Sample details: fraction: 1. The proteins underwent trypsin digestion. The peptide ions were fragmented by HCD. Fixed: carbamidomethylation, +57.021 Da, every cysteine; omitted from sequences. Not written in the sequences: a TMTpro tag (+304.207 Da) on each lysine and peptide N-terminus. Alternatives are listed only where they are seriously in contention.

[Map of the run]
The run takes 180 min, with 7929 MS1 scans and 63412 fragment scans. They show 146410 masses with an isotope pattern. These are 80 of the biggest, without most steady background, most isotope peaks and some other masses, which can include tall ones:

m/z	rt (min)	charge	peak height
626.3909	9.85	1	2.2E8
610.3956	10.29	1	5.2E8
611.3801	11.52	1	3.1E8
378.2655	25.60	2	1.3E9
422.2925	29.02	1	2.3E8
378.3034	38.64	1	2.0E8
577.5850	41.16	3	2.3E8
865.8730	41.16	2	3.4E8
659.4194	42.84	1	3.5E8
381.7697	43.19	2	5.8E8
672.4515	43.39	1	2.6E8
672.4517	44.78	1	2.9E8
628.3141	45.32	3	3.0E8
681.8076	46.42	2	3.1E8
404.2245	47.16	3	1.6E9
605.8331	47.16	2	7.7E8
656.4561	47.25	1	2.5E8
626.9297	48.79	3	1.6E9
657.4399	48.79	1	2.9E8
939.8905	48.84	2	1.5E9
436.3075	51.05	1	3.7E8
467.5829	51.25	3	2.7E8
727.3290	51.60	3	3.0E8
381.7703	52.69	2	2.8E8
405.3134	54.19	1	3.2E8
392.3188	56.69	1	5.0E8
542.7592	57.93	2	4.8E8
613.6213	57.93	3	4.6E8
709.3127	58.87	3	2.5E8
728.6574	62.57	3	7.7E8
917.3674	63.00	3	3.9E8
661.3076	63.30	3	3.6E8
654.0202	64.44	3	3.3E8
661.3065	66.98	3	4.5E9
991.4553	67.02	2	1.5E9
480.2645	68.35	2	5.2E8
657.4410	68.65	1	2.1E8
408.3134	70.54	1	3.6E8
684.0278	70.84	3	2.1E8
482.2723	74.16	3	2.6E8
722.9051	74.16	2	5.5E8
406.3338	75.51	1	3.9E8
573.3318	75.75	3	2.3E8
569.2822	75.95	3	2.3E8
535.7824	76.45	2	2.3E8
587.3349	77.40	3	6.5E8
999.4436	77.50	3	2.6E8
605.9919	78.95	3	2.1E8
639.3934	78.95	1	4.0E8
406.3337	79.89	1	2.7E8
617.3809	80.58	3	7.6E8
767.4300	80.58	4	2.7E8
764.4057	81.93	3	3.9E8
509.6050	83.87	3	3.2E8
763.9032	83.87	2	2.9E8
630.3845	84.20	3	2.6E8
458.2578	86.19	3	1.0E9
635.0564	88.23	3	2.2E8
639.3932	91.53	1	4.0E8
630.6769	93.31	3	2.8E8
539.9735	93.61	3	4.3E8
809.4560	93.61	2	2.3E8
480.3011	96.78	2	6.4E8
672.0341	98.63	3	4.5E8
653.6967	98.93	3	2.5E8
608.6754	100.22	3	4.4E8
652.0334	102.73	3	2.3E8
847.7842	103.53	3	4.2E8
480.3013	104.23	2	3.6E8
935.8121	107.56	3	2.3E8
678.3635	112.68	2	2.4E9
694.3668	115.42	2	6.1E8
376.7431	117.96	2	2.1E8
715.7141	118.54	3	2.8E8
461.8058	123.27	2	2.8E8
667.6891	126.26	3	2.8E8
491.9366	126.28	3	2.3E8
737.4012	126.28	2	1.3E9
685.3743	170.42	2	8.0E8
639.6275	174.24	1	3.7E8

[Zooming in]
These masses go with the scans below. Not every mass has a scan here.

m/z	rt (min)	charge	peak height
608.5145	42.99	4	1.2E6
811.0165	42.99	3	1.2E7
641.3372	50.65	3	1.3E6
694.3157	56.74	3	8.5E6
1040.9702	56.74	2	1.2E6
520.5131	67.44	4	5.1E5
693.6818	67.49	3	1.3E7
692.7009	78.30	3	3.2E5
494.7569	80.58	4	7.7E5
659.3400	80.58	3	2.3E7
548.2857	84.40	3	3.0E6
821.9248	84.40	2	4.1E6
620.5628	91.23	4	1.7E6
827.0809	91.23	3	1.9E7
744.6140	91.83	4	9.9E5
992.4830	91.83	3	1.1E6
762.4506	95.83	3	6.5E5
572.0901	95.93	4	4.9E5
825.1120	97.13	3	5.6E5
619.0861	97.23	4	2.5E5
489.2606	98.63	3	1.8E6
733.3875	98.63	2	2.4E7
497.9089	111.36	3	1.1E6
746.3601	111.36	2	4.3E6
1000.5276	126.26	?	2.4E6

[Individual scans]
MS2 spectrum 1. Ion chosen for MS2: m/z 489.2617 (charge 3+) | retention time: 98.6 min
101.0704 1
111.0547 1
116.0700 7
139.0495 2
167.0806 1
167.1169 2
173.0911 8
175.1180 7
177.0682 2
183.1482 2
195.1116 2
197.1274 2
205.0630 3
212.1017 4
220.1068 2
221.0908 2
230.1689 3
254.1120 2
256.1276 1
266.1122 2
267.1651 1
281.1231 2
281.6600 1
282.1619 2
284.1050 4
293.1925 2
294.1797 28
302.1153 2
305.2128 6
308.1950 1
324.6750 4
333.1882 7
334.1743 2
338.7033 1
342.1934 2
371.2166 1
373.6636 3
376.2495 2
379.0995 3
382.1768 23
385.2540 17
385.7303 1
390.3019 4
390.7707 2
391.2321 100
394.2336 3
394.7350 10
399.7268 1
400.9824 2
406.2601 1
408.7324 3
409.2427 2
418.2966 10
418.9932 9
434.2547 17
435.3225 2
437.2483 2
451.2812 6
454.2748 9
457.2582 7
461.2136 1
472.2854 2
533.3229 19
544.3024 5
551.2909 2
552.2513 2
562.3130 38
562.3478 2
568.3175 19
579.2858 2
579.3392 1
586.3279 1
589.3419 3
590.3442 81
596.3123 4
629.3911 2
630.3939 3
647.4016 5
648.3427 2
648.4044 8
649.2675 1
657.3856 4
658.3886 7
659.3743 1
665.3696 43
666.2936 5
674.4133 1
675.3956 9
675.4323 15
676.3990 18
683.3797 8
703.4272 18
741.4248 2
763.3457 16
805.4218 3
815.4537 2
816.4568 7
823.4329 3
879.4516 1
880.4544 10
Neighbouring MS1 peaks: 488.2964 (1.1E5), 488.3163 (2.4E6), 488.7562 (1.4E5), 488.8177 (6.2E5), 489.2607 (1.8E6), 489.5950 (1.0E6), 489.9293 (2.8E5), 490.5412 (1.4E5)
Annotation: y1 at 175.1180, cleaved tag at 305.2128, y6-H3PO4²⁺ at 333.1882, y6-NH3²⁺ at 373.6636, internal PNS(ph) at 379.0995, y6²⁺ at 382.1768, y3 at 385.2540, a1 at 390.3019, b1 at 418.2966, y4-H3PO4 at 454.2748, b2 at 533.3229, y4 at 552.2513, a3 at 562.3478, y5-H3PO4 at 568.3175, b3 at 590.3442, y5-NH3 at 649.2675, y6-H3PO4 at 665.3696, y5 at 666.2936, a4 at 675.4323, b4 at 703.4272, y6 at 763.3457
Candidates:
* LDGLPNS(ph)PIR (very strong)

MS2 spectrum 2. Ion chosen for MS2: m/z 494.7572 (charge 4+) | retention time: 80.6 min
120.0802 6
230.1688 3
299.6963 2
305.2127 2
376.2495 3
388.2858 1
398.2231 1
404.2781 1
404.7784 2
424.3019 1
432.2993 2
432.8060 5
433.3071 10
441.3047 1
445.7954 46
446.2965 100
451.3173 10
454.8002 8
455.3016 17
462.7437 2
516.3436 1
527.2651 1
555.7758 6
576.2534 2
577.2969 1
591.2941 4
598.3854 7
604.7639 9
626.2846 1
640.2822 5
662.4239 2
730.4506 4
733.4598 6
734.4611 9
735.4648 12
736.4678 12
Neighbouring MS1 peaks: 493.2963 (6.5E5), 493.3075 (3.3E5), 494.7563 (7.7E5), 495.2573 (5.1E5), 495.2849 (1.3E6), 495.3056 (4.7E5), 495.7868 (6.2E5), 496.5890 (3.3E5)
Annotation: imm. F at 120.0802, y2²⁺ at 299.6963, cleaved tag at 305.2127, b6-H3PO4²⁺ at 398.2231, b1 at 404.2781, a2 at 433.3071, y1 at 451.3173, b7-H3PO4²⁺ at 462.7437, b8-H3PO4²⁺ at 527.2651, b9-H3PO4²⁺ at 555.7758, b8²⁺ at 576.2534, b10-H3PO4²⁺ at 591.2941, y2 at 598.3854, b9²⁺ at 604.7639, b10²⁺ at 640.2822
Candidates:
* VGAHGS(ph)EEGAVFK (strong)

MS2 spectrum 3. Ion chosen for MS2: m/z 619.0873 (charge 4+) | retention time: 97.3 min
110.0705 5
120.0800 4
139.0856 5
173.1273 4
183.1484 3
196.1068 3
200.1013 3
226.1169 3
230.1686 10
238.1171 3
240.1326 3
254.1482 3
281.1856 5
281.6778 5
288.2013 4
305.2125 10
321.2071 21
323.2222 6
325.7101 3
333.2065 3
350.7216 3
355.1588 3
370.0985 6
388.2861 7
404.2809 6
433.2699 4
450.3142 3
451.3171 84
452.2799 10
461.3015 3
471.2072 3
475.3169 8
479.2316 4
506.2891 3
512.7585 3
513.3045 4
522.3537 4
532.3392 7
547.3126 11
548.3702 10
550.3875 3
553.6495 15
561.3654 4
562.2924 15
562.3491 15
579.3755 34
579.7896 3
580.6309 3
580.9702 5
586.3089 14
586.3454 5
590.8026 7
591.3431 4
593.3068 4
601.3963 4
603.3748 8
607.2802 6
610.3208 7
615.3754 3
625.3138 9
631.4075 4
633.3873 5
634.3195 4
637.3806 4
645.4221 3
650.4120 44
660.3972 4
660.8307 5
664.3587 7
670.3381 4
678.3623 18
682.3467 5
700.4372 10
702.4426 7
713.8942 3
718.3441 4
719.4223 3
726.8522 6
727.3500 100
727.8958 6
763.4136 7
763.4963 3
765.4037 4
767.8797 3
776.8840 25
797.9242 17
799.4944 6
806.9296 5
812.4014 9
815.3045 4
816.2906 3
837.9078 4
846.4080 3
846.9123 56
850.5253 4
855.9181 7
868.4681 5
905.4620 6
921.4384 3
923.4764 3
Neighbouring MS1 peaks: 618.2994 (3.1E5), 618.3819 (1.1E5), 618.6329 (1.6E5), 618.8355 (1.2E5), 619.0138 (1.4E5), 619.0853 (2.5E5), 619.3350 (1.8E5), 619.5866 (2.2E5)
Annotation: internal AQ at 200.1013, y2-NH3²⁺ at 281.6778, cleaved tag at 305.2125, y3²⁺ at 325.7101, b4-H3PO4²⁺ at 350.7216, y1 at 451.3171, y6-H2O²⁺ at 452.2799, b6²⁺ at 512.7585, b7-H3PO4²⁺ at 513.3045, y2-H2O at 561.3654, b7²⁺ at 562.2924, y2-NH3 at 562.3491, y2 at 579.3755, b8²⁺ at 590.8026, b9-H2O²⁺ at 625.3138, y3-NH3 at 633.3873, b9²⁺ at 634.3195, y3 at 650.4120, b10-H2O²⁺ at 660.8307, b11-H3PO4²⁺ at 678.3623, b4-H3PO4 at 700.4372, b11-H2O²⁺ at 718.3441, b11²⁺ at 727.3500, b12-H3PO4²⁺ at 727.8958, b13-H3PO4²⁺ at 763.4136, y4 at 763.4963, b12-H2O²⁺ at 767.8797, b12²⁺ at 776.8840, b14-H3PO4²⁺ at 806.9296, b13²⁺ at 812.4014, b14-H2O²⁺ at 846.9123, y5 at 850.5253, b14²⁺ at 855.9181
Candidates:
* ARVS(ph)PEVGSADVASIAQK (very strong)

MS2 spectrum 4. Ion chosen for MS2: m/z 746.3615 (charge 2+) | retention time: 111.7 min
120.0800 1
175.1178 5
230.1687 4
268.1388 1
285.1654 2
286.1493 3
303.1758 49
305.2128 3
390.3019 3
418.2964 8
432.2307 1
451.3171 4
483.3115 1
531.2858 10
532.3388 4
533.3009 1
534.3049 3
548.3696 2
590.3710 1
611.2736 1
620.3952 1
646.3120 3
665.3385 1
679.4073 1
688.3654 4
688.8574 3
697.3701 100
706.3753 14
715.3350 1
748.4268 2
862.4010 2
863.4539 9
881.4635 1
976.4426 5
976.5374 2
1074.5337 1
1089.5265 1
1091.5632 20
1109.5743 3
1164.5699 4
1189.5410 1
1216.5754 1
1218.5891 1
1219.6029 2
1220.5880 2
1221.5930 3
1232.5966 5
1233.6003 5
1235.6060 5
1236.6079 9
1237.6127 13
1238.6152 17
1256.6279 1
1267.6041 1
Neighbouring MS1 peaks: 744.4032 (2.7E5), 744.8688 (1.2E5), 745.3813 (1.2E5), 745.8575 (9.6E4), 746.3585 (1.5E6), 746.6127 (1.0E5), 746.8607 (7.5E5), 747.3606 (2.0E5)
Annotation: imm. F at 120.0800, y1 at 175.1178, y2-H2O at 285.1654, y2-NH3 at 286.1493, y2 at 303.1758, cleaved tag at 305.2128, a1 at 390.3019, b1 at 418.2964, y4 at 531.2858, b2 at 532.3388, y5 at 646.3120, b3 at 679.4073, precursor-H3PO4²⁺ at 697.3701, y6-H3PO4 at 715.3350, b4-H3PO4 at 748.4268, y7-H3PO4 at 862.4010, b5-H3PO4 at 863.4539, y8-H3PO4 at 976.4426, b6-H3PO4 at 976.5374, b7-H3PO4 at 1091.5632, b7 at 1189.5410
Candidates:
* INFS(ph)DLDQR (very strong)

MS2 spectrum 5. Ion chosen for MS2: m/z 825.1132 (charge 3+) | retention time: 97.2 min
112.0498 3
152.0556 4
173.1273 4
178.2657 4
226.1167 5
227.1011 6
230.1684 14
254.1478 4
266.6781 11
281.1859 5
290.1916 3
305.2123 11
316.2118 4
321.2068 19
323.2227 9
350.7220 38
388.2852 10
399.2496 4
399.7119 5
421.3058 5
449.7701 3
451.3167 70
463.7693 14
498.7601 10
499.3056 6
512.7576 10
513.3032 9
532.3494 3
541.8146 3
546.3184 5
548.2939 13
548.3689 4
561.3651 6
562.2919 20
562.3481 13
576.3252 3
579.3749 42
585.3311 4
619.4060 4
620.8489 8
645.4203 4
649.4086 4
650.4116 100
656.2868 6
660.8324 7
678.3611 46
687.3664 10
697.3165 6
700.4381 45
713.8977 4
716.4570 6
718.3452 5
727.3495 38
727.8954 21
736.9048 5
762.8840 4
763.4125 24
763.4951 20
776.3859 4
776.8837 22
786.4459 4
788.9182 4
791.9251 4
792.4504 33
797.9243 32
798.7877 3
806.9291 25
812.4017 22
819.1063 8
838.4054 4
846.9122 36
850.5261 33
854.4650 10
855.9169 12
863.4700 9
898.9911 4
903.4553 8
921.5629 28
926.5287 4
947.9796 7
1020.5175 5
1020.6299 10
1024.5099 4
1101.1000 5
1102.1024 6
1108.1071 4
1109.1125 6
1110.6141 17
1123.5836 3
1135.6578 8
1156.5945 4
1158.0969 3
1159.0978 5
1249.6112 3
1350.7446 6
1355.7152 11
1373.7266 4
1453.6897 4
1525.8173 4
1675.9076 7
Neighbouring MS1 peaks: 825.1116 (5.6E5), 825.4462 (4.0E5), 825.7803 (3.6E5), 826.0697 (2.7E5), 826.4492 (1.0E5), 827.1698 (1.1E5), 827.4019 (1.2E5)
The same neutral mass as scan 3, at another charge and at about the same time. The peaks in common include scan 3's b12²⁺, b13²⁺, b14²⁺, y1, y2, y3, y4 and y5.
Annotation: internal PE at 227.1011, b2²⁺ at 266.6781, y2²⁺ at 290.1916, cleaved tag at 305.2123, b3²⁺ at 316.2118, b4-H3PO4²⁺ at 350.7220, b5-H3PO4²⁺ at 399.2496, b4²⁺ at 399.7119, y1 at 451.3167, b6-H3PO4²⁺ at 463.7693, b6²⁺ at 512.7576, b7-H3PO4²⁺ at 513.3032, b2 at 532.3494, b8-H3PO4²⁺ at 541.8146, y2-H2O at 561.3651, b7²⁺ at 562.2919, y2-NH3 at 562.3481, y2 at 579.3749, b9-H3PO4²⁺ at 585.3311, b10-H3PO4²⁺ at 620.8489, y3 at 650.4116, b10-H2O²⁺ at 660.8324, b11-H3PO4²⁺ at 678.3611, b4-H3PO4 at 700.4381, b11-H2O²⁺ at 718.3452, b11²⁺ at 727.3495, b12-H3PO4²⁺ at 727.8954, b13-H3PO4²⁺ at 763.4125, y4 at 763.4951, b12²⁺ at 776.8837, precursor-H3PO4³⁺ at 792.4504, b14-H3PO4²⁺ at 806.9291, b13²⁺ at 812.4017, precursor-H2O³⁺ at 819.1063, b14-H2O²⁺ at 846.9122, y5 at 850.5261, b14²⁺ at 855.9169, b15-H3PO4²⁺ at 863.4700, b16-H3PO4²⁺ at 898.9911, b15-H2O²⁺ at 903.4553, y6 at 921.5629, b6-H3PO4 at 926.5287, b16²⁺ at 947.9796, y7 at 1020.6299, b6 at 1024.5099, b7 at 1123.5836, y8 at 1135.6578, b9-H2O at 1249.6112, y11 at 1350.7446, b11-H3PO4 at 1355.7152, b11 at 1453.6897, b13-H3PO4 at 1525.8173, y14 at 1675.9076
Candidates:
* ARVS(ph)PEVGSADVASIAQK (very strong)

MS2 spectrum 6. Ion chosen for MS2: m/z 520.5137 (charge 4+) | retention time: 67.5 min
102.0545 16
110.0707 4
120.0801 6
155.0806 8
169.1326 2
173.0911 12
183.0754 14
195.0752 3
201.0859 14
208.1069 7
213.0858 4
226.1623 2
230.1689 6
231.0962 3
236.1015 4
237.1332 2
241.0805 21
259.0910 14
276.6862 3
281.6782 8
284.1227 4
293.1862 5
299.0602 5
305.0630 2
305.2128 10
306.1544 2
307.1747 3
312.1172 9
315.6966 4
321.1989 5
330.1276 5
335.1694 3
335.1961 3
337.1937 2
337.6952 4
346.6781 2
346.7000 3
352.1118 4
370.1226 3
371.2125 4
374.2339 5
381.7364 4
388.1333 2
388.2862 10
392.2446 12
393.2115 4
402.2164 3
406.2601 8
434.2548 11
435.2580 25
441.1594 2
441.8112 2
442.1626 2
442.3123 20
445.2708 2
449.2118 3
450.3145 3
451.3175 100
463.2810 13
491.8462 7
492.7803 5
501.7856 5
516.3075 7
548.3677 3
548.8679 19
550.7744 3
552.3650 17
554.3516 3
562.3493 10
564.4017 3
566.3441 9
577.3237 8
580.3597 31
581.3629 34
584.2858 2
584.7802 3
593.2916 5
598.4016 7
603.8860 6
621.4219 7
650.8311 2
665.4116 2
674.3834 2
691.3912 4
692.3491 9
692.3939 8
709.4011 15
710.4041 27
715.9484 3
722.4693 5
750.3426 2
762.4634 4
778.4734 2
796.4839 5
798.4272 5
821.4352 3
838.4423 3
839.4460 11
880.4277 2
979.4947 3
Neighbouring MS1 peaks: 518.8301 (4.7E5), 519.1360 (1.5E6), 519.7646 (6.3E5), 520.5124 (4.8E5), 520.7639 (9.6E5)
Annotation: imm. H at 110.0707, imm. F at 120.0801, y1²⁺ at 226.1623, y2²⁺ at 276.6862, cleaved tag at 305.2128, b1 at 392.2446, b2-H2O at 445.2708, y1 at 451.3175, b2 at 463.2810, y6-H3PO4²⁺ at 501.7856, y6²⁺ at 550.7744, y2 at 552.3650, b3 at 577.3237, b9-H3PO4²⁺ at 593.2916, y8²⁺ at 650.8311, b4 at 692.3491, y4-H2O at 778.4734, y4 at 796.4839, b6 at 880.4277, b7 at 979.4947
Candidates:
* SANDSTVHS(ph)PFTK (very strong)

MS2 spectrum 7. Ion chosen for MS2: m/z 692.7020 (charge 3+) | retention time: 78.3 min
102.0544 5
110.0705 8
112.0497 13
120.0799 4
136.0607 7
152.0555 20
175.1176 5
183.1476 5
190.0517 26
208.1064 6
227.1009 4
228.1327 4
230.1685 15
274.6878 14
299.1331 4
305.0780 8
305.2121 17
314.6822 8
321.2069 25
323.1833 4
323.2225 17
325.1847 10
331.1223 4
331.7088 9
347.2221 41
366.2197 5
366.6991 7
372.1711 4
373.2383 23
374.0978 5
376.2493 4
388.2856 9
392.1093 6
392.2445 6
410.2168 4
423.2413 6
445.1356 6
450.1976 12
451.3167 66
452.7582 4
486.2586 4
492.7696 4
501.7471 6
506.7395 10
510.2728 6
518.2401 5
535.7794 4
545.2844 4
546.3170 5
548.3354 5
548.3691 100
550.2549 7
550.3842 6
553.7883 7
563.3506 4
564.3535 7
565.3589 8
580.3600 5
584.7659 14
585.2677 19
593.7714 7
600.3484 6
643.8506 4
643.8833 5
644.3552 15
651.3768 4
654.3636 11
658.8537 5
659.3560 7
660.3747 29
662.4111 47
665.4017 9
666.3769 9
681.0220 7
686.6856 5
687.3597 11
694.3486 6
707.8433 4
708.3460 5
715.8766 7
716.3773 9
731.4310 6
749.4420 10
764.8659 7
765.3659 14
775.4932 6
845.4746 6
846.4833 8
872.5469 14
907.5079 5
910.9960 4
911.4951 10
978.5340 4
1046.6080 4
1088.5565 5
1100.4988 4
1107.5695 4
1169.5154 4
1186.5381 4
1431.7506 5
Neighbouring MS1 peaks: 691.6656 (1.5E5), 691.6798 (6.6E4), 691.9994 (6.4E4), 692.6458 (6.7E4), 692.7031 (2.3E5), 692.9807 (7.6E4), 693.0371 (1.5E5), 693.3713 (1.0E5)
Annotation: y2²⁺ at 274.6878, cleaved tag at 305.2121, b3-H3PO4²⁺ at 323.1833, internal PLN at 325.1847, y3²⁺ at 331.7088, b4-H3PO4²⁺ at 366.6991, b3²⁺ at 372.1711, b5-H3PO4²⁺ at 410.2168, b5-H2O²⁺ at 450.1976, y1 at 451.3167, b6-H2O²⁺ at 506.7395, b7-H3PO4²⁺ at 510.2728, y2 at 548.3691, b7-H2O²⁺ at 550.2549, b8-H3PO4²⁺ at 553.7883, b8-H2O²⁺ at 593.7714, b10-H3PO4²⁺ at 658.8537, b10-H3PO4²⁺ iso1 at 659.3560, y3 at 662.4111, b10²⁺ at 707.8433, b10²⁺ iso1 at 708.3460, b11-H3PO4²⁺ at 715.8766, b11-H3PO4²⁺ iso1 at 716.3773, b11²⁺ at 764.8659, y4 at 775.4932, y5 at 872.5469, y7 at 1046.6080, b8-H2O at 1186.5381
Candidates:
* RDS(ph)SSLSSPLNPK (strong)

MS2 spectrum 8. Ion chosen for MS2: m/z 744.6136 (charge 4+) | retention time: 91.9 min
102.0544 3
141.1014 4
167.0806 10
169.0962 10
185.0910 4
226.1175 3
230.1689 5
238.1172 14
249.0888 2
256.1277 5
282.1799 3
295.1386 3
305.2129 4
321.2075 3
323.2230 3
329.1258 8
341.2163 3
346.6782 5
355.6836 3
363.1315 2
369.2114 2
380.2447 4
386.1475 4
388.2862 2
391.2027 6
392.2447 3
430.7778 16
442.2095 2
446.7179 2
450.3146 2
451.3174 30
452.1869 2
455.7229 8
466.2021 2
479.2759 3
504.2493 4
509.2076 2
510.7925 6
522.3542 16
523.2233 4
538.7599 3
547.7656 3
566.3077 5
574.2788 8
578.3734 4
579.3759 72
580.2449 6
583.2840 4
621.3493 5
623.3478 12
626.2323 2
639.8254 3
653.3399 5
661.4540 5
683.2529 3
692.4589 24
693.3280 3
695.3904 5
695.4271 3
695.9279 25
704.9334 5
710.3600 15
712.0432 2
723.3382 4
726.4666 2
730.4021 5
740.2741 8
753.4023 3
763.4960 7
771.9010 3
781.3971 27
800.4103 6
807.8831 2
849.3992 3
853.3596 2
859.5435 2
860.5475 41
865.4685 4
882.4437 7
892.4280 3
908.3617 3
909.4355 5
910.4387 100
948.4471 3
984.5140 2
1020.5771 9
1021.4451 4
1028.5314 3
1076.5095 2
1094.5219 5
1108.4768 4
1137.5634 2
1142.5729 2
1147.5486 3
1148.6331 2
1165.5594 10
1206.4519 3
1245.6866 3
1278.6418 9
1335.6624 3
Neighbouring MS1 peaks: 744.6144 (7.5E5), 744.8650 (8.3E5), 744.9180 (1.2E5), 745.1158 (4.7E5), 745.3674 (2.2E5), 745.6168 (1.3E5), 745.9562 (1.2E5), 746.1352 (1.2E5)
Annotation: imm. E at 102.0544, internal PA-CO at 141.1014, internal PS-H2O at 167.0806, internal PA at 169.0962, internal PS at 185.0910, internal PGA at 226.1175, internal PSA-H2O at 238.1172, internal PSA at 256.1277, internal PAL at 282.1799, cleaved tag at 305.2129, internal ACP at 329.1258, internal PSAL at 369.2114, internal PGAC at 386.1475, b1 at 392.2447, y6²⁺ at 430.7778, internal CPAL at 442.2095, y1 at 451.3174, b2 at 479.2759, y7²⁺ at 510.7925, y2 at 522.3542, b3 at 566.3077, y3 at 579.3759, y10²⁺ at 623.3478, b4 at 653.3399, y4 at 692.4589, b5 at 710.3600, a6 at 753.4023, y5 at 763.4960, y15-H3PO4²⁺ at 771.9010, b6 at 781.3971, y16-H3PO4²⁺ at 800.4103, y16²⁺ at 849.3992, y6 at 860.5475, a7 at 882.4437, b7-H2O at 892.4280, b7 at 910.4387, y20-H3PO4²⁺ at 984.5140, y7 at 1020.5771, b9-H2O at 1076.5095, b9 at 1094.5219, a10 at 1137.5634, b10-H2O at 1147.5486, y9 at 1148.6331, b10 at 1165.5594, y10 at 1245.6866, b11 at 1278.6418, b12 at 1335.6624
Candidates:
* SSSSGAEPSALGGGGGS(ph)PGACPALGAK (very strong)

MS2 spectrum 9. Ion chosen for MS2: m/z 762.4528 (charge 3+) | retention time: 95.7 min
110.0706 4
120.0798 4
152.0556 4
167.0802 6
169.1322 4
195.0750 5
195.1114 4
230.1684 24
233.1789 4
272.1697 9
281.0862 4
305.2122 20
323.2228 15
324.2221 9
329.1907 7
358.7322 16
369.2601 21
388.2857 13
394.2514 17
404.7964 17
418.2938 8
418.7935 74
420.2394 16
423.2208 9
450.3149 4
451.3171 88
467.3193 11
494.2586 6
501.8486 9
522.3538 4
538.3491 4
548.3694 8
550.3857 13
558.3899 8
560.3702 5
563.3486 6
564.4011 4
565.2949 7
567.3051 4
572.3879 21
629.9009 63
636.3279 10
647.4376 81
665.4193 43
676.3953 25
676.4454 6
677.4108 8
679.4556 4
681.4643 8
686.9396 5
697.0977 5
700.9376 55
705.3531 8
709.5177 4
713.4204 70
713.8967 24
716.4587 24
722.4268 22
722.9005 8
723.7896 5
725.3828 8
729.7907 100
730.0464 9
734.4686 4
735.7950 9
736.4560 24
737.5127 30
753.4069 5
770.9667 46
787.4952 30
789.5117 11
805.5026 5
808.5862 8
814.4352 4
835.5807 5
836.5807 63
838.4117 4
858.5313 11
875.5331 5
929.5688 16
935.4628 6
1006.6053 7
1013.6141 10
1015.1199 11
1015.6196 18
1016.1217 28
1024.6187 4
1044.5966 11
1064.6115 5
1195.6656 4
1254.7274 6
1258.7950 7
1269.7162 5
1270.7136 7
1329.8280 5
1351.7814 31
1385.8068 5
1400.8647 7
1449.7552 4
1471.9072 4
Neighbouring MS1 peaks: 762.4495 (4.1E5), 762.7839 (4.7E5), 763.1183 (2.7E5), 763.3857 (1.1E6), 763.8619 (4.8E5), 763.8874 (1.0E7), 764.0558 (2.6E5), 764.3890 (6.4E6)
Annotation: internal PP at 195.1114, cleaved tag at 305.2122, y3²⁺ at 324.2221, y4-H3PO4²⁺ at 358.7322, b1²⁺ at 369.2601, y5-H3PO4²⁺ at 394.2514, b2²⁺ at 418.7935, internal PPID at 423.2208, y1 at 451.3171, b3²⁺ at 467.3193, internal PPIDA at 494.2586, y2 at 550.3857, internal PPIDAA at 565.2949, b5²⁺ at 572.3879, b6²⁺ at 629.9009, y3 at 647.4376, b7²⁺ at 665.4193, y11-H3PO4²⁺ at 676.3953, b8²⁺ at 700.9376, a1 at 709.5177, y4-H3PO4 at 716.4587, y11²⁺ at 725.3828, precursor-H3PO4³⁺ at 729.7907, b9²⁺ at 736.4560, b1 at 737.5127, b10-H3PO4²⁺ at 770.9667, y5-H3PO4 at 787.4952, a2 at 808.5862, y4 at 814.4352, b2 at 836.5807, y6-H3PO4 at 858.5313, y7-H3PO4 at 929.5688, y8-H3PO4 at 1044.5966, y10-H3PO4 at 1254.7274, b6 at 1258.7950, b7 at 1329.8280, y11-H3PO4 at 1351.7814, b8 at 1400.8647, y11 at 1449.7552, b9 at 1471.9072
Candidates:
* KVPPIDAAAS(ph)PVK (very strong)

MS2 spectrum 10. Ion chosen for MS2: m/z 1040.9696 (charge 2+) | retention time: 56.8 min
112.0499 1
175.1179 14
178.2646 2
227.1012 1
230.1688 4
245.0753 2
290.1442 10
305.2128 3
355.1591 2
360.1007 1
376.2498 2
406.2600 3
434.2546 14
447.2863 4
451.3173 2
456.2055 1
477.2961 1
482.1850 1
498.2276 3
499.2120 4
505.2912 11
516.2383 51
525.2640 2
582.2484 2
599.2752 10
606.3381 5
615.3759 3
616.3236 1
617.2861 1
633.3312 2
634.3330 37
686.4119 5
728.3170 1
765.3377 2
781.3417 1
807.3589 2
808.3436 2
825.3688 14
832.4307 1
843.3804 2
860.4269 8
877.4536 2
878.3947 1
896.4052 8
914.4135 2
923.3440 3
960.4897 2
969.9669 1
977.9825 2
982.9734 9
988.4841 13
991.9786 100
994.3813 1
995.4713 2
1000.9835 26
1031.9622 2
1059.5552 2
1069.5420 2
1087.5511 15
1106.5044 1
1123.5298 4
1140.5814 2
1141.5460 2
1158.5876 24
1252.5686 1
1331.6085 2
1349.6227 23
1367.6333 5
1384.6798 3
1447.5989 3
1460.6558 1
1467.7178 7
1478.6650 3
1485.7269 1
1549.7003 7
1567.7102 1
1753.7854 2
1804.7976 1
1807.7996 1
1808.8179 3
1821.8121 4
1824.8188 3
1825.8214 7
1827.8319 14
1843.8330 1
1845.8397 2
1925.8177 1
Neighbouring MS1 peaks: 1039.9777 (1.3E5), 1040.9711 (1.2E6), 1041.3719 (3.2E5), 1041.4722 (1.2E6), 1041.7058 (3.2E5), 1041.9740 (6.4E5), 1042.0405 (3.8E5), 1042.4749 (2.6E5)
Annotation: y1 at 175.1179, internal EP at 227.1012, internal ED at 245.0753, y2 at 290.1442, cleaved tag at 305.2128, internal PEQ at 355.1591, a1 at 406.2600, b1 at 434.2546, a2 at 477.2961, y4-H2O at 498.2276, y4-NH3 at 499.2120, b2 at 505.2912, y4 at 516.2383, internal PEQVA at 525.2640, y5-H3PO4 at 599.2752, a3 at 606.3381, b3-H2O at 616.3236, b3 at 634.3330, y6-H3PO4 at 728.3170, y7-H3PO4 at 825.3688, a5 at 832.4307, b5 at 860.4269, y8-H3PO4 at 896.4052, y7 at 923.3440, a6 at 960.4897, b6 at 988.4841, precursor-H3PO4²⁺ at 991.9786, y8 at 994.3813, y9-H3PO4 at 995.4713, precursor-H2O²⁺ at 1031.9622, a7 at 1059.5552, b7-H2O at 1069.5420, b7 at 1087.5511, y10-H3PO4 at 1123.5298, b8-H2O at 1140.5814, b8 at 1158.5876, y11-H3PO4 at 1252.5686, y12-H3PO4 at 1349.6227, b10 at 1384.6798, y12 at 1447.5989, b11-H3PO4 at 1467.7178, y13-H3PO4 at 1478.6650, y14-H3PO4 at 1549.7003
Candidates:
* EAEPEQVAPET(ph)PEDR (very strong)

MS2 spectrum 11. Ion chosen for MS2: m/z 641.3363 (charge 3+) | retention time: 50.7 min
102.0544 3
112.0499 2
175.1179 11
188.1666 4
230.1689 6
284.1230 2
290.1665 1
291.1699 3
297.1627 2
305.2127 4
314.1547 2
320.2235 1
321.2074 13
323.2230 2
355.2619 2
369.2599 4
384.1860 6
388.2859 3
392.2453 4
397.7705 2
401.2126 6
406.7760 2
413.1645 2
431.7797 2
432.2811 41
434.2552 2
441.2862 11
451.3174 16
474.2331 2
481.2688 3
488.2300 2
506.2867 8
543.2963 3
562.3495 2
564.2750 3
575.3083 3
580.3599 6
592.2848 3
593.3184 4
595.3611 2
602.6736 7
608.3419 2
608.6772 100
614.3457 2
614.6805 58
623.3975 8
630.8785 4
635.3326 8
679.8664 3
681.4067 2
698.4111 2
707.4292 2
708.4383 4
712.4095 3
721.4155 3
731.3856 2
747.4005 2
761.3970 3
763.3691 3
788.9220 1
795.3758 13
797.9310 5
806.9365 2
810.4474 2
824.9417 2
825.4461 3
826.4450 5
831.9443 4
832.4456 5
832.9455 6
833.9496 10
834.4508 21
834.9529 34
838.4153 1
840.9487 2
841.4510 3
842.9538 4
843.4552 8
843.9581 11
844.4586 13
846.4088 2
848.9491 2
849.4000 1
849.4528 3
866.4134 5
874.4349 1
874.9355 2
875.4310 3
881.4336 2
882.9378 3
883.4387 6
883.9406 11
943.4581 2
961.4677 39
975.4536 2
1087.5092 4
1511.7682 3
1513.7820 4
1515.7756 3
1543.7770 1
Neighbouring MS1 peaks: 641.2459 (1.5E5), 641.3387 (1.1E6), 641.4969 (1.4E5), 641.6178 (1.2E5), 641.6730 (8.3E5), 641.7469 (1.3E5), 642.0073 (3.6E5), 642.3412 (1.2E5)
Annotation: imm. E at 102.0544, y1 at 175.1179, cleaved tag at 305.2127, b1²⁺ at 369.2599, y3-NH3 at 384.1860, b2²⁺ at 397.7705, y3 at 401.2126, b3-H3PO4²⁺ at 432.2811, b3²⁺ at 481.2688, y4 at 564.2750, b6-H3PO4²⁺ at 595.3611, precursor-H3PO4³⁺ at 608.6772, b7-H3PO4²⁺ at 630.8785, precursor-H2O³⁺ at 635.3326, b7²⁺ at 679.8664, b8-H3PO4²⁺ at 712.4095, b8²⁺ at 761.3970, y6 at 763.3691, y7-H2O at 846.4088, y8-H2O at 943.4581, y8 at 961.4677, y10-H3PO4 at 1087.5092
Candidates:
* KGS(ph)PTQAYPER (very strong)

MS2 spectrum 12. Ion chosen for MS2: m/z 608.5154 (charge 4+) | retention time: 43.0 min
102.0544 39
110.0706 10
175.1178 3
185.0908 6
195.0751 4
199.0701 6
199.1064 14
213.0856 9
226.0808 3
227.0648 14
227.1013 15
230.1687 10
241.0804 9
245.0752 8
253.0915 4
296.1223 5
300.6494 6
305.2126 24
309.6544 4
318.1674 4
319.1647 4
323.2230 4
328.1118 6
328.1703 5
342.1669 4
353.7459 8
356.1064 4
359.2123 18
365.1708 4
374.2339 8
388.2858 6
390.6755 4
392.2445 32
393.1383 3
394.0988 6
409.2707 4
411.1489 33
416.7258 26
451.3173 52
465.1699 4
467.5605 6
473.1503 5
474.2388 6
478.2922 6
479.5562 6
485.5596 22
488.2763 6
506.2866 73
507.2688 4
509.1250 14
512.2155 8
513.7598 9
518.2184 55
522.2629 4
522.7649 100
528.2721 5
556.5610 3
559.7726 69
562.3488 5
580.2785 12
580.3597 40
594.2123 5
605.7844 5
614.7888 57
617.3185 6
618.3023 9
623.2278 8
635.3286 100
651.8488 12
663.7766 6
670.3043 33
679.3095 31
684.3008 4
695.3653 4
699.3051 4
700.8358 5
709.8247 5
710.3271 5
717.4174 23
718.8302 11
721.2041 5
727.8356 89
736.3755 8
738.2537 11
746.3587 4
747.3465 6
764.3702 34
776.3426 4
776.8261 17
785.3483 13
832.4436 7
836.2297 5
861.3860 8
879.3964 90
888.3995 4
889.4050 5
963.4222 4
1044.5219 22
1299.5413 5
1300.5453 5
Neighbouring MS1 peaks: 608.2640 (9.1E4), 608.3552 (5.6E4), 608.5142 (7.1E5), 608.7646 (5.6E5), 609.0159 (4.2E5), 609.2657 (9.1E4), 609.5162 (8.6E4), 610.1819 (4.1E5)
Annotation: imm. E at 102.0544, imm. H at 110.0706, internal DP-CO at 185.0908, internal PE-CO at 199.1064, internal DP at 213.0856, internal ED-H2O at 227.0648, internal PE at 227.1013, internal ED at 245.0752, internal DH at 253.0915, cleaved tag at 305.2126, internal DPD at 328.1118, y3²⁺ at 359.2123, b1 at 392.2445, internal PES(ph) at 394.0988, y4²⁺ at 416.7258, y1 at 451.3173, internal PDDH at 465.1699, y5²⁺ at 474.2388, a2 at 478.2922, b2-H2O at 488.2763, b2 at 506.2866, internal DPES(ph) at 509.1250, y6-H2O²⁺ at 513.7598, y10³⁺ at 518.2184, y6²⁺ at 522.7649, y11³⁺ at 556.5610, y2-H2O at 562.3488, y7²⁺ at 580.2785, y2 at 580.3597, internal PDDHE at 594.2123, y8-H3PO4²⁺ at 614.7888, b3-H2O at 617.3185, b3-NH3 at 618.3023, b3 at 635.3286, y8²⁺ at 663.7766, y9-H3PO4²⁺ at 679.3095, y3 at 717.4174, internal PES(ph)DPD at 721.2041, y10-H3PO4²⁺ at 727.8356, a4 at 736.3755, b4-H2O at 746.3587, b4-NH3 at 747.3465, b4 at 764.3702, y10²⁺ at 776.8261, y11-H3PO4²⁺ at 785.3483, y4 at 832.4436, b5-H2O at 861.3860, b5 at 879.3964, y6 at 1044.5219
Candidates:
* SNEEDPES(ph)DPDDHEK (very strong)

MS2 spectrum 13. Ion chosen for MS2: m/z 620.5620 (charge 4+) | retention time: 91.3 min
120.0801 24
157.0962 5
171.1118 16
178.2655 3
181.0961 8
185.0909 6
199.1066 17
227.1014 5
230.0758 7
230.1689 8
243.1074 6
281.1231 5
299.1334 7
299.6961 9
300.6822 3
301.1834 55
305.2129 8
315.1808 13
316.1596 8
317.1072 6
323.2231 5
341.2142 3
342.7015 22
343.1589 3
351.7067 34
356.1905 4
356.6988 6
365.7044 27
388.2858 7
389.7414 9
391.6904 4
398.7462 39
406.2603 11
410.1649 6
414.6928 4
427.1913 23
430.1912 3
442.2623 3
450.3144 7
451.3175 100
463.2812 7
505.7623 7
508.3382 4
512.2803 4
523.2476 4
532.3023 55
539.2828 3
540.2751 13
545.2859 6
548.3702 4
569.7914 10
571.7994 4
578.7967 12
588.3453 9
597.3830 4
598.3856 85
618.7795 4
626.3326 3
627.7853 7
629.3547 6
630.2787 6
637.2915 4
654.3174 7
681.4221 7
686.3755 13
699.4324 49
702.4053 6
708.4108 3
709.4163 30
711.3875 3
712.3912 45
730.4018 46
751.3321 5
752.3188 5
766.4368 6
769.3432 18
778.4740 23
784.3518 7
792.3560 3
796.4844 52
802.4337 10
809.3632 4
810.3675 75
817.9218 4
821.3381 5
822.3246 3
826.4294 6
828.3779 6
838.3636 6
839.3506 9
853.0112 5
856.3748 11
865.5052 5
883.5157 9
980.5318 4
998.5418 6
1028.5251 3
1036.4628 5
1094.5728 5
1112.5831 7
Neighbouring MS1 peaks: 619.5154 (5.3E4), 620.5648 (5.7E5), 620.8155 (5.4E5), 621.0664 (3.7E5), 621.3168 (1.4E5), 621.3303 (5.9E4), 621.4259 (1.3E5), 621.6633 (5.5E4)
Annotation: imm. F at 120.0801, internal PS-CO at 157.0962, internal PT-CO at 171.1118, internal PT-H2O at 181.0961, internal PS at 185.0909, internal PT at 199.1066, internal ND at 230.0758, internal NQ at 243.1074, internal PSN-H2O at 281.1231, internal PSN at 299.1334, y2²⁺ at 299.6961, cleaved tag at 305.2129, internal NDS at 317.1072, y3-H2O²⁺ at 341.2142, internal LND at 343.1589, internal NQL at 356.1905, y4-H2O²⁺ at 389.7414, y4²⁺ at 398.7462, b1 at 406.2603, internal PSNQ at 427.1913, internal LNDS at 430.1912, y5²⁺ at 442.2623, y1 at 451.3175, b2 at 463.2812, b3-H3PO4 at 532.3023, internal PSNQL at 540.2751, y2 at 598.3856, b4-H3PO4 at 629.3547, b3 at 630.2787, internal PSNQLN at 654.3174, y3-H2O at 681.4221, y3 at 699.4324, b5-H3PO4 at 730.4018, y4-H2O at 778.4740, y4 at 796.4844, b5-H2O at 810.3675, y12-NH3²⁺ at 817.9218, y12²⁺ at 826.4294, b5 at 828.3779, y5-H2O at 865.5052, y5 at 883.5157, y6-H2O at 980.5318, y6 at 998.5418, b8-H3PO4 at 1028.5251, y7-H2O at 1094.5728, y7 at 1112.5831
Candidates:
* TGS(ph)PTPSNQLNDSPTFK (very strong)

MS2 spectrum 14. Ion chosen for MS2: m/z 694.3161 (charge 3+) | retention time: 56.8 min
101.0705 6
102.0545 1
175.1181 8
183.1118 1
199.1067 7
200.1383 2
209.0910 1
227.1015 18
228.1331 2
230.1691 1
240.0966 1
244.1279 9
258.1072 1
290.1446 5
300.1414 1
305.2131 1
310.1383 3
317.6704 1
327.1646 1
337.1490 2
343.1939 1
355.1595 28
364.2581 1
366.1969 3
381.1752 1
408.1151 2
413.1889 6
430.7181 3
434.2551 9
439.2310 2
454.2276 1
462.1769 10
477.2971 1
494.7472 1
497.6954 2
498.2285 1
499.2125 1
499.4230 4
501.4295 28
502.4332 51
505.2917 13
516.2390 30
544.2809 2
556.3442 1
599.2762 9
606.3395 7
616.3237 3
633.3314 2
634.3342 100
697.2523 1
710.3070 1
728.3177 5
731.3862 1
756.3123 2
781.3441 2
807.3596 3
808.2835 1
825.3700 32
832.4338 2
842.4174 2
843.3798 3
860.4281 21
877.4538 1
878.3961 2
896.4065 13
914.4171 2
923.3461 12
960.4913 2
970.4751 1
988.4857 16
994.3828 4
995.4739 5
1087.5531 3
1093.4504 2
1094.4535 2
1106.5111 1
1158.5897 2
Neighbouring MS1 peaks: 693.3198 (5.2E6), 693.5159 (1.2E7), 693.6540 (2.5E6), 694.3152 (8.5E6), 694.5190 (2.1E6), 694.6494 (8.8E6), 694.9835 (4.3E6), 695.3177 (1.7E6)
The same neutral mass as scan 10, in a different charge state and at about the same time. The peaks in common include that scan's b6, b7, b8, y1, y2, y4, y7 and y8.
Annotation: imm. Q at 101.0705, imm. E at 102.0545, y1 at 175.1181, internal EP-CO at 199.1067, internal QV-CO at 200.1383, internal EP-H2O at 209.0910, internal EP at 227.1015, internal QV at 228.1331, internal EQ-H2O at 240.0966, internal EQ at 258.1072, y2 at 290.1446, y5-H3PO4²⁺ at 300.1414, cleaved tag at 305.2131, internal PEQ-H2O at 337.1490, internal PEQ at 355.1595, internal PET(ph) at 408.1151, y7-H3PO4²⁺ at 413.1889, b1 at 434.2551, internal PEQV at 454.2276, y7²⁺ at 462.1769, a2 at 477.2971, y8²⁺ at 497.6954, y4-H2O at 498.2285, y4-NH3 at 499.2125, b2 at 505.2917, y4 at 516.2390, y5-H3PO4 at 599.2762, a3 at 606.3395, b3-H2O at 616.3237, b3 at 634.3342, y5 at 697.2523, y6-H3PO4 at 728.3177, b4 at 731.3862, y6-H2O at 808.2835, y7-H3PO4 at 825.3700, a5 at 832.4338, b5-H2O at 842.4174, b5 at 860.4281, y8-H3PO4 at 896.4065, y7 at 923.3461, a6 at 960.4913, b6-H2O at 970.4751, b6 at 988.4857, y8 at 994.3828, y9-H3PO4 at 995.4739, b7 at 1087.5531, y9 at 1093.4504, y9 iso1 at 1094.4535, b8 at 1158.5897
Candidates:
* EAEPEQVAPET(ph)PEDR (very strong)

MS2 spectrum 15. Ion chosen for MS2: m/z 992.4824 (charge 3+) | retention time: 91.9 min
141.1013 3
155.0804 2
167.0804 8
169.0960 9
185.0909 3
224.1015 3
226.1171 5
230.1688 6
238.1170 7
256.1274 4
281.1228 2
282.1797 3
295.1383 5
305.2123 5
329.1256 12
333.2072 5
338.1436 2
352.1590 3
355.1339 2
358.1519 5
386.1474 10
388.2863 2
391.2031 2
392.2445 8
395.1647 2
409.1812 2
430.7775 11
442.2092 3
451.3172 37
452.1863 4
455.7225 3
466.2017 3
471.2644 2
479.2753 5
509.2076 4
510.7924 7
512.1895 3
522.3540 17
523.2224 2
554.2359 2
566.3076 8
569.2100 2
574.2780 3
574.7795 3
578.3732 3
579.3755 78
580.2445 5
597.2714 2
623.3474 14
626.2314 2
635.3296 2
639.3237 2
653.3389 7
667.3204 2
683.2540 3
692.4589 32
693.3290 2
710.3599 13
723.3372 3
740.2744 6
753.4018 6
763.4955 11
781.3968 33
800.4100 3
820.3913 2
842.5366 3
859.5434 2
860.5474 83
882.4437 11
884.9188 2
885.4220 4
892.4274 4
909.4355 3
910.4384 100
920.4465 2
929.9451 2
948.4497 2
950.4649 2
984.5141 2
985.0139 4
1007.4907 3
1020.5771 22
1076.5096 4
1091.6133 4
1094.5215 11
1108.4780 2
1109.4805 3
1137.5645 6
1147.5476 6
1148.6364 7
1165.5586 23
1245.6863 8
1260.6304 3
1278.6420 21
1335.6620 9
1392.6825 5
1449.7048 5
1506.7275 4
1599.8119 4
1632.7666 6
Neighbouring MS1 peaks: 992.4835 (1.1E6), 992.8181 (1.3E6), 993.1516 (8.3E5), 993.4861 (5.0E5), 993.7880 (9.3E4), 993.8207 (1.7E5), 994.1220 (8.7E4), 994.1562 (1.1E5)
The same neutral mass as scan 8, in a different charge state and at about the same time. Shared peaks include that scan's y5, y6, y6²⁺, y7, y7²⁺, y9, y10 and y10²⁺.
Annotation: internal PA-CO at 141.1013, internal PG at 155.0804, internal PS-H2O at 167.0804, internal PA at 169.0960, internal PS at 185.0909, internal PGA at 226.1171, internal PSA-H2O at 238.1170, internal PSA at 256.1274, internal PAL at 282.1797, cleaved tag at 305.2123, internal ACP at 329.1256, internal PGAC at 386.1474, b1 at 392.2445, y6²⁺ at 430.7775, internal CPAL at 442.2092, y1 at 451.3172, b2 at 479.2753, y7²⁺ at 510.7924, y2 at 522.3540, internal PGACPA at 554.2359, b3 at 566.3076, y3 at 579.3755, y10²⁺ at 623.3474, b4-H2O at 635.3296, b4 at 653.3389, y4 at 692.4589, b5 at 710.3599, a6 at 753.4018, y5 at 763.4955, b6 at 781.3968, y16-H3PO4²⁺ at 800.4100, y6 at 860.5474, a7 at 882.4437, b7-H2O at 892.4274, b7 at 910.4384, y20-H3PO4²⁺ at 984.5141, y20-H3PO4²⁺ iso1 at 985.0139, b8 at 1007.4907, y7 at 1020.5771, b9-H2O at 1076.5096, y8 at 1091.6133, b9 at 1094.5215, a10 at 1137.5645, b10-H2O at 1147.5476, y9 at 1148.6364, b10 at 1165.5586, y10 at 1245.6863, b11-H2O at 1260.6304, b11 at 1278.6420, b12 at 1335.6620, b13 at 1392.6825, b14 at 1449.7048, b15 at 1506.7275, y16-H3PO4 at 1599.8119, b17-H3PO4 at 1632.7666
Candidates:
* SSSSGAEPSALGGGGGS(ph)PGACPALGAK (very strong)

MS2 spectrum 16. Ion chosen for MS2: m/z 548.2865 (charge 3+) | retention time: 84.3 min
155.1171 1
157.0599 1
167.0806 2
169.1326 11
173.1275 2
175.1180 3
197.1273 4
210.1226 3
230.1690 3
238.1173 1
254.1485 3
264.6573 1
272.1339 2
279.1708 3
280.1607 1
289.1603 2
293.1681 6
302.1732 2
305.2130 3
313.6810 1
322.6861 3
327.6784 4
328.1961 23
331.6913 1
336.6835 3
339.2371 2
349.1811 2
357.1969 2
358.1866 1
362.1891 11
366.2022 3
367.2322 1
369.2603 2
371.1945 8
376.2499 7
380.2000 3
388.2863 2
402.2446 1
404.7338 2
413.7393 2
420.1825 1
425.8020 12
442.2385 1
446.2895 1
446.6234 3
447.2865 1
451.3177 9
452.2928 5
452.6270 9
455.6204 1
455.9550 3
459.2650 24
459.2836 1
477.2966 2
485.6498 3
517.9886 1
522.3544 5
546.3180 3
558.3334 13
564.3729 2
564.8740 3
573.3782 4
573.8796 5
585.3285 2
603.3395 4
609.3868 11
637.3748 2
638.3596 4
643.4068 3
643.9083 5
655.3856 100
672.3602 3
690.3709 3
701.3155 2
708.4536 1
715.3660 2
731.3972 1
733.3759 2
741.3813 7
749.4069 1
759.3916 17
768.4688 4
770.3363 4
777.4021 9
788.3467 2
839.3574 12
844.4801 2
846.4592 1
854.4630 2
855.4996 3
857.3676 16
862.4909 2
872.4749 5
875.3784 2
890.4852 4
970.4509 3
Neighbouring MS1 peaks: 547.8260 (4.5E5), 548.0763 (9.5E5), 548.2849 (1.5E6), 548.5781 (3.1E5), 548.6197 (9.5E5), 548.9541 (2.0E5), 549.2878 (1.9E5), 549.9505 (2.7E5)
Annotation: internal PV-CO at 169.1326, y1 at 175.1180, internal PV at 197.1273, internal PVG at 254.1485, y2-NH3 at 272.1339, y2 at 289.1603, cleaved tag at 305.2130, y6²⁺ at 328.1961, internal LPVG at 367.2322, b1 at 376.2499, y3 at 402.2446, y4-NH3 at 442.2385, y4 at 459.2650, b2-H2O at 459.2836, b2 at 477.2966, b3-H3PO4 at 546.3180, y5 at 558.3334, b4-H3PO4 at 603.3395, y6-NH3 at 638.3596, y6 at 655.3856, b5-H3PO4 at 690.3709, b4 at 701.3155, y7 at 768.4688, b5-H2O at 770.3363, b6-H3PO4 at 777.4021, b5 at 788.3467, y8 at 855.4996, b6-H2O at 857.3676, b6 at 875.3784, b7-H3PO4 at 890.4852, b7-H2O at 970.4509
Candidates:
* ATS(ph)GSSLPVGINR (strong)
* AT(ph)SGSSLPVGINR (very weak)
The peaks do not settle the modification site.

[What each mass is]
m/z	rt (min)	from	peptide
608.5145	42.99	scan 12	SNEEDPES(ph)DPDDHEK
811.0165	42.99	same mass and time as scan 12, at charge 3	SNEEDPES(ph)DPDDHEK
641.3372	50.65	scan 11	KGS(ph)PTQAYPER
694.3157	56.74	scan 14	EAEPEQVAPET(ph)PEDR
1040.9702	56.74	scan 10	EAEPEQVAPET(ph)PEDR
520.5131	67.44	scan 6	SANDSTVHS(ph)PFTK
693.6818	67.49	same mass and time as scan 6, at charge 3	SANDSTVHS(ph)PFTK
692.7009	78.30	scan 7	RDS(ph)SSLSSPLNPK
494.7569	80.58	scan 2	VGAHGS(ph)EEGAVFK
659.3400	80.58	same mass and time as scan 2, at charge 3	VGAHGS(ph)EEGAVFK
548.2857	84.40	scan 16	ATS(ph)GSSLPVGINR (site uncertain)
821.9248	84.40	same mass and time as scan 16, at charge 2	ATS(ph)GSSLPVGINR (site uncertain)
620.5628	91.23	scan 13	TGS(ph)PTPSNQLNDSPTFK
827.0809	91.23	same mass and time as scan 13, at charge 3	TGS(ph)PTPSNQLNDSPTFK
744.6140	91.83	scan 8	SSSSGAEPSALGGGGGS(ph)PGACPALGAK
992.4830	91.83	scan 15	SSSSGAEPSALGGGGGS(ph)PGACPALGAK
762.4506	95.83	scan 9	KVPPIDAAAS(ph)PVK
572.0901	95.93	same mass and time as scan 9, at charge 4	KVPPIDAAAS(ph)PVK
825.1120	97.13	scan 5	ARVS(ph)PEVGSADVASIAQK
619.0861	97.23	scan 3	ARVS(ph)PEVGSADVASIAQK
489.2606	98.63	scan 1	LDGLPNS(ph)PIR
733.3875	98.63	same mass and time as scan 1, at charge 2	LDGLPNS(ph)PIR
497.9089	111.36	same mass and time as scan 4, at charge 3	INFS(ph)DLDQR
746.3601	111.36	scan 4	INFS(ph)DLDQR
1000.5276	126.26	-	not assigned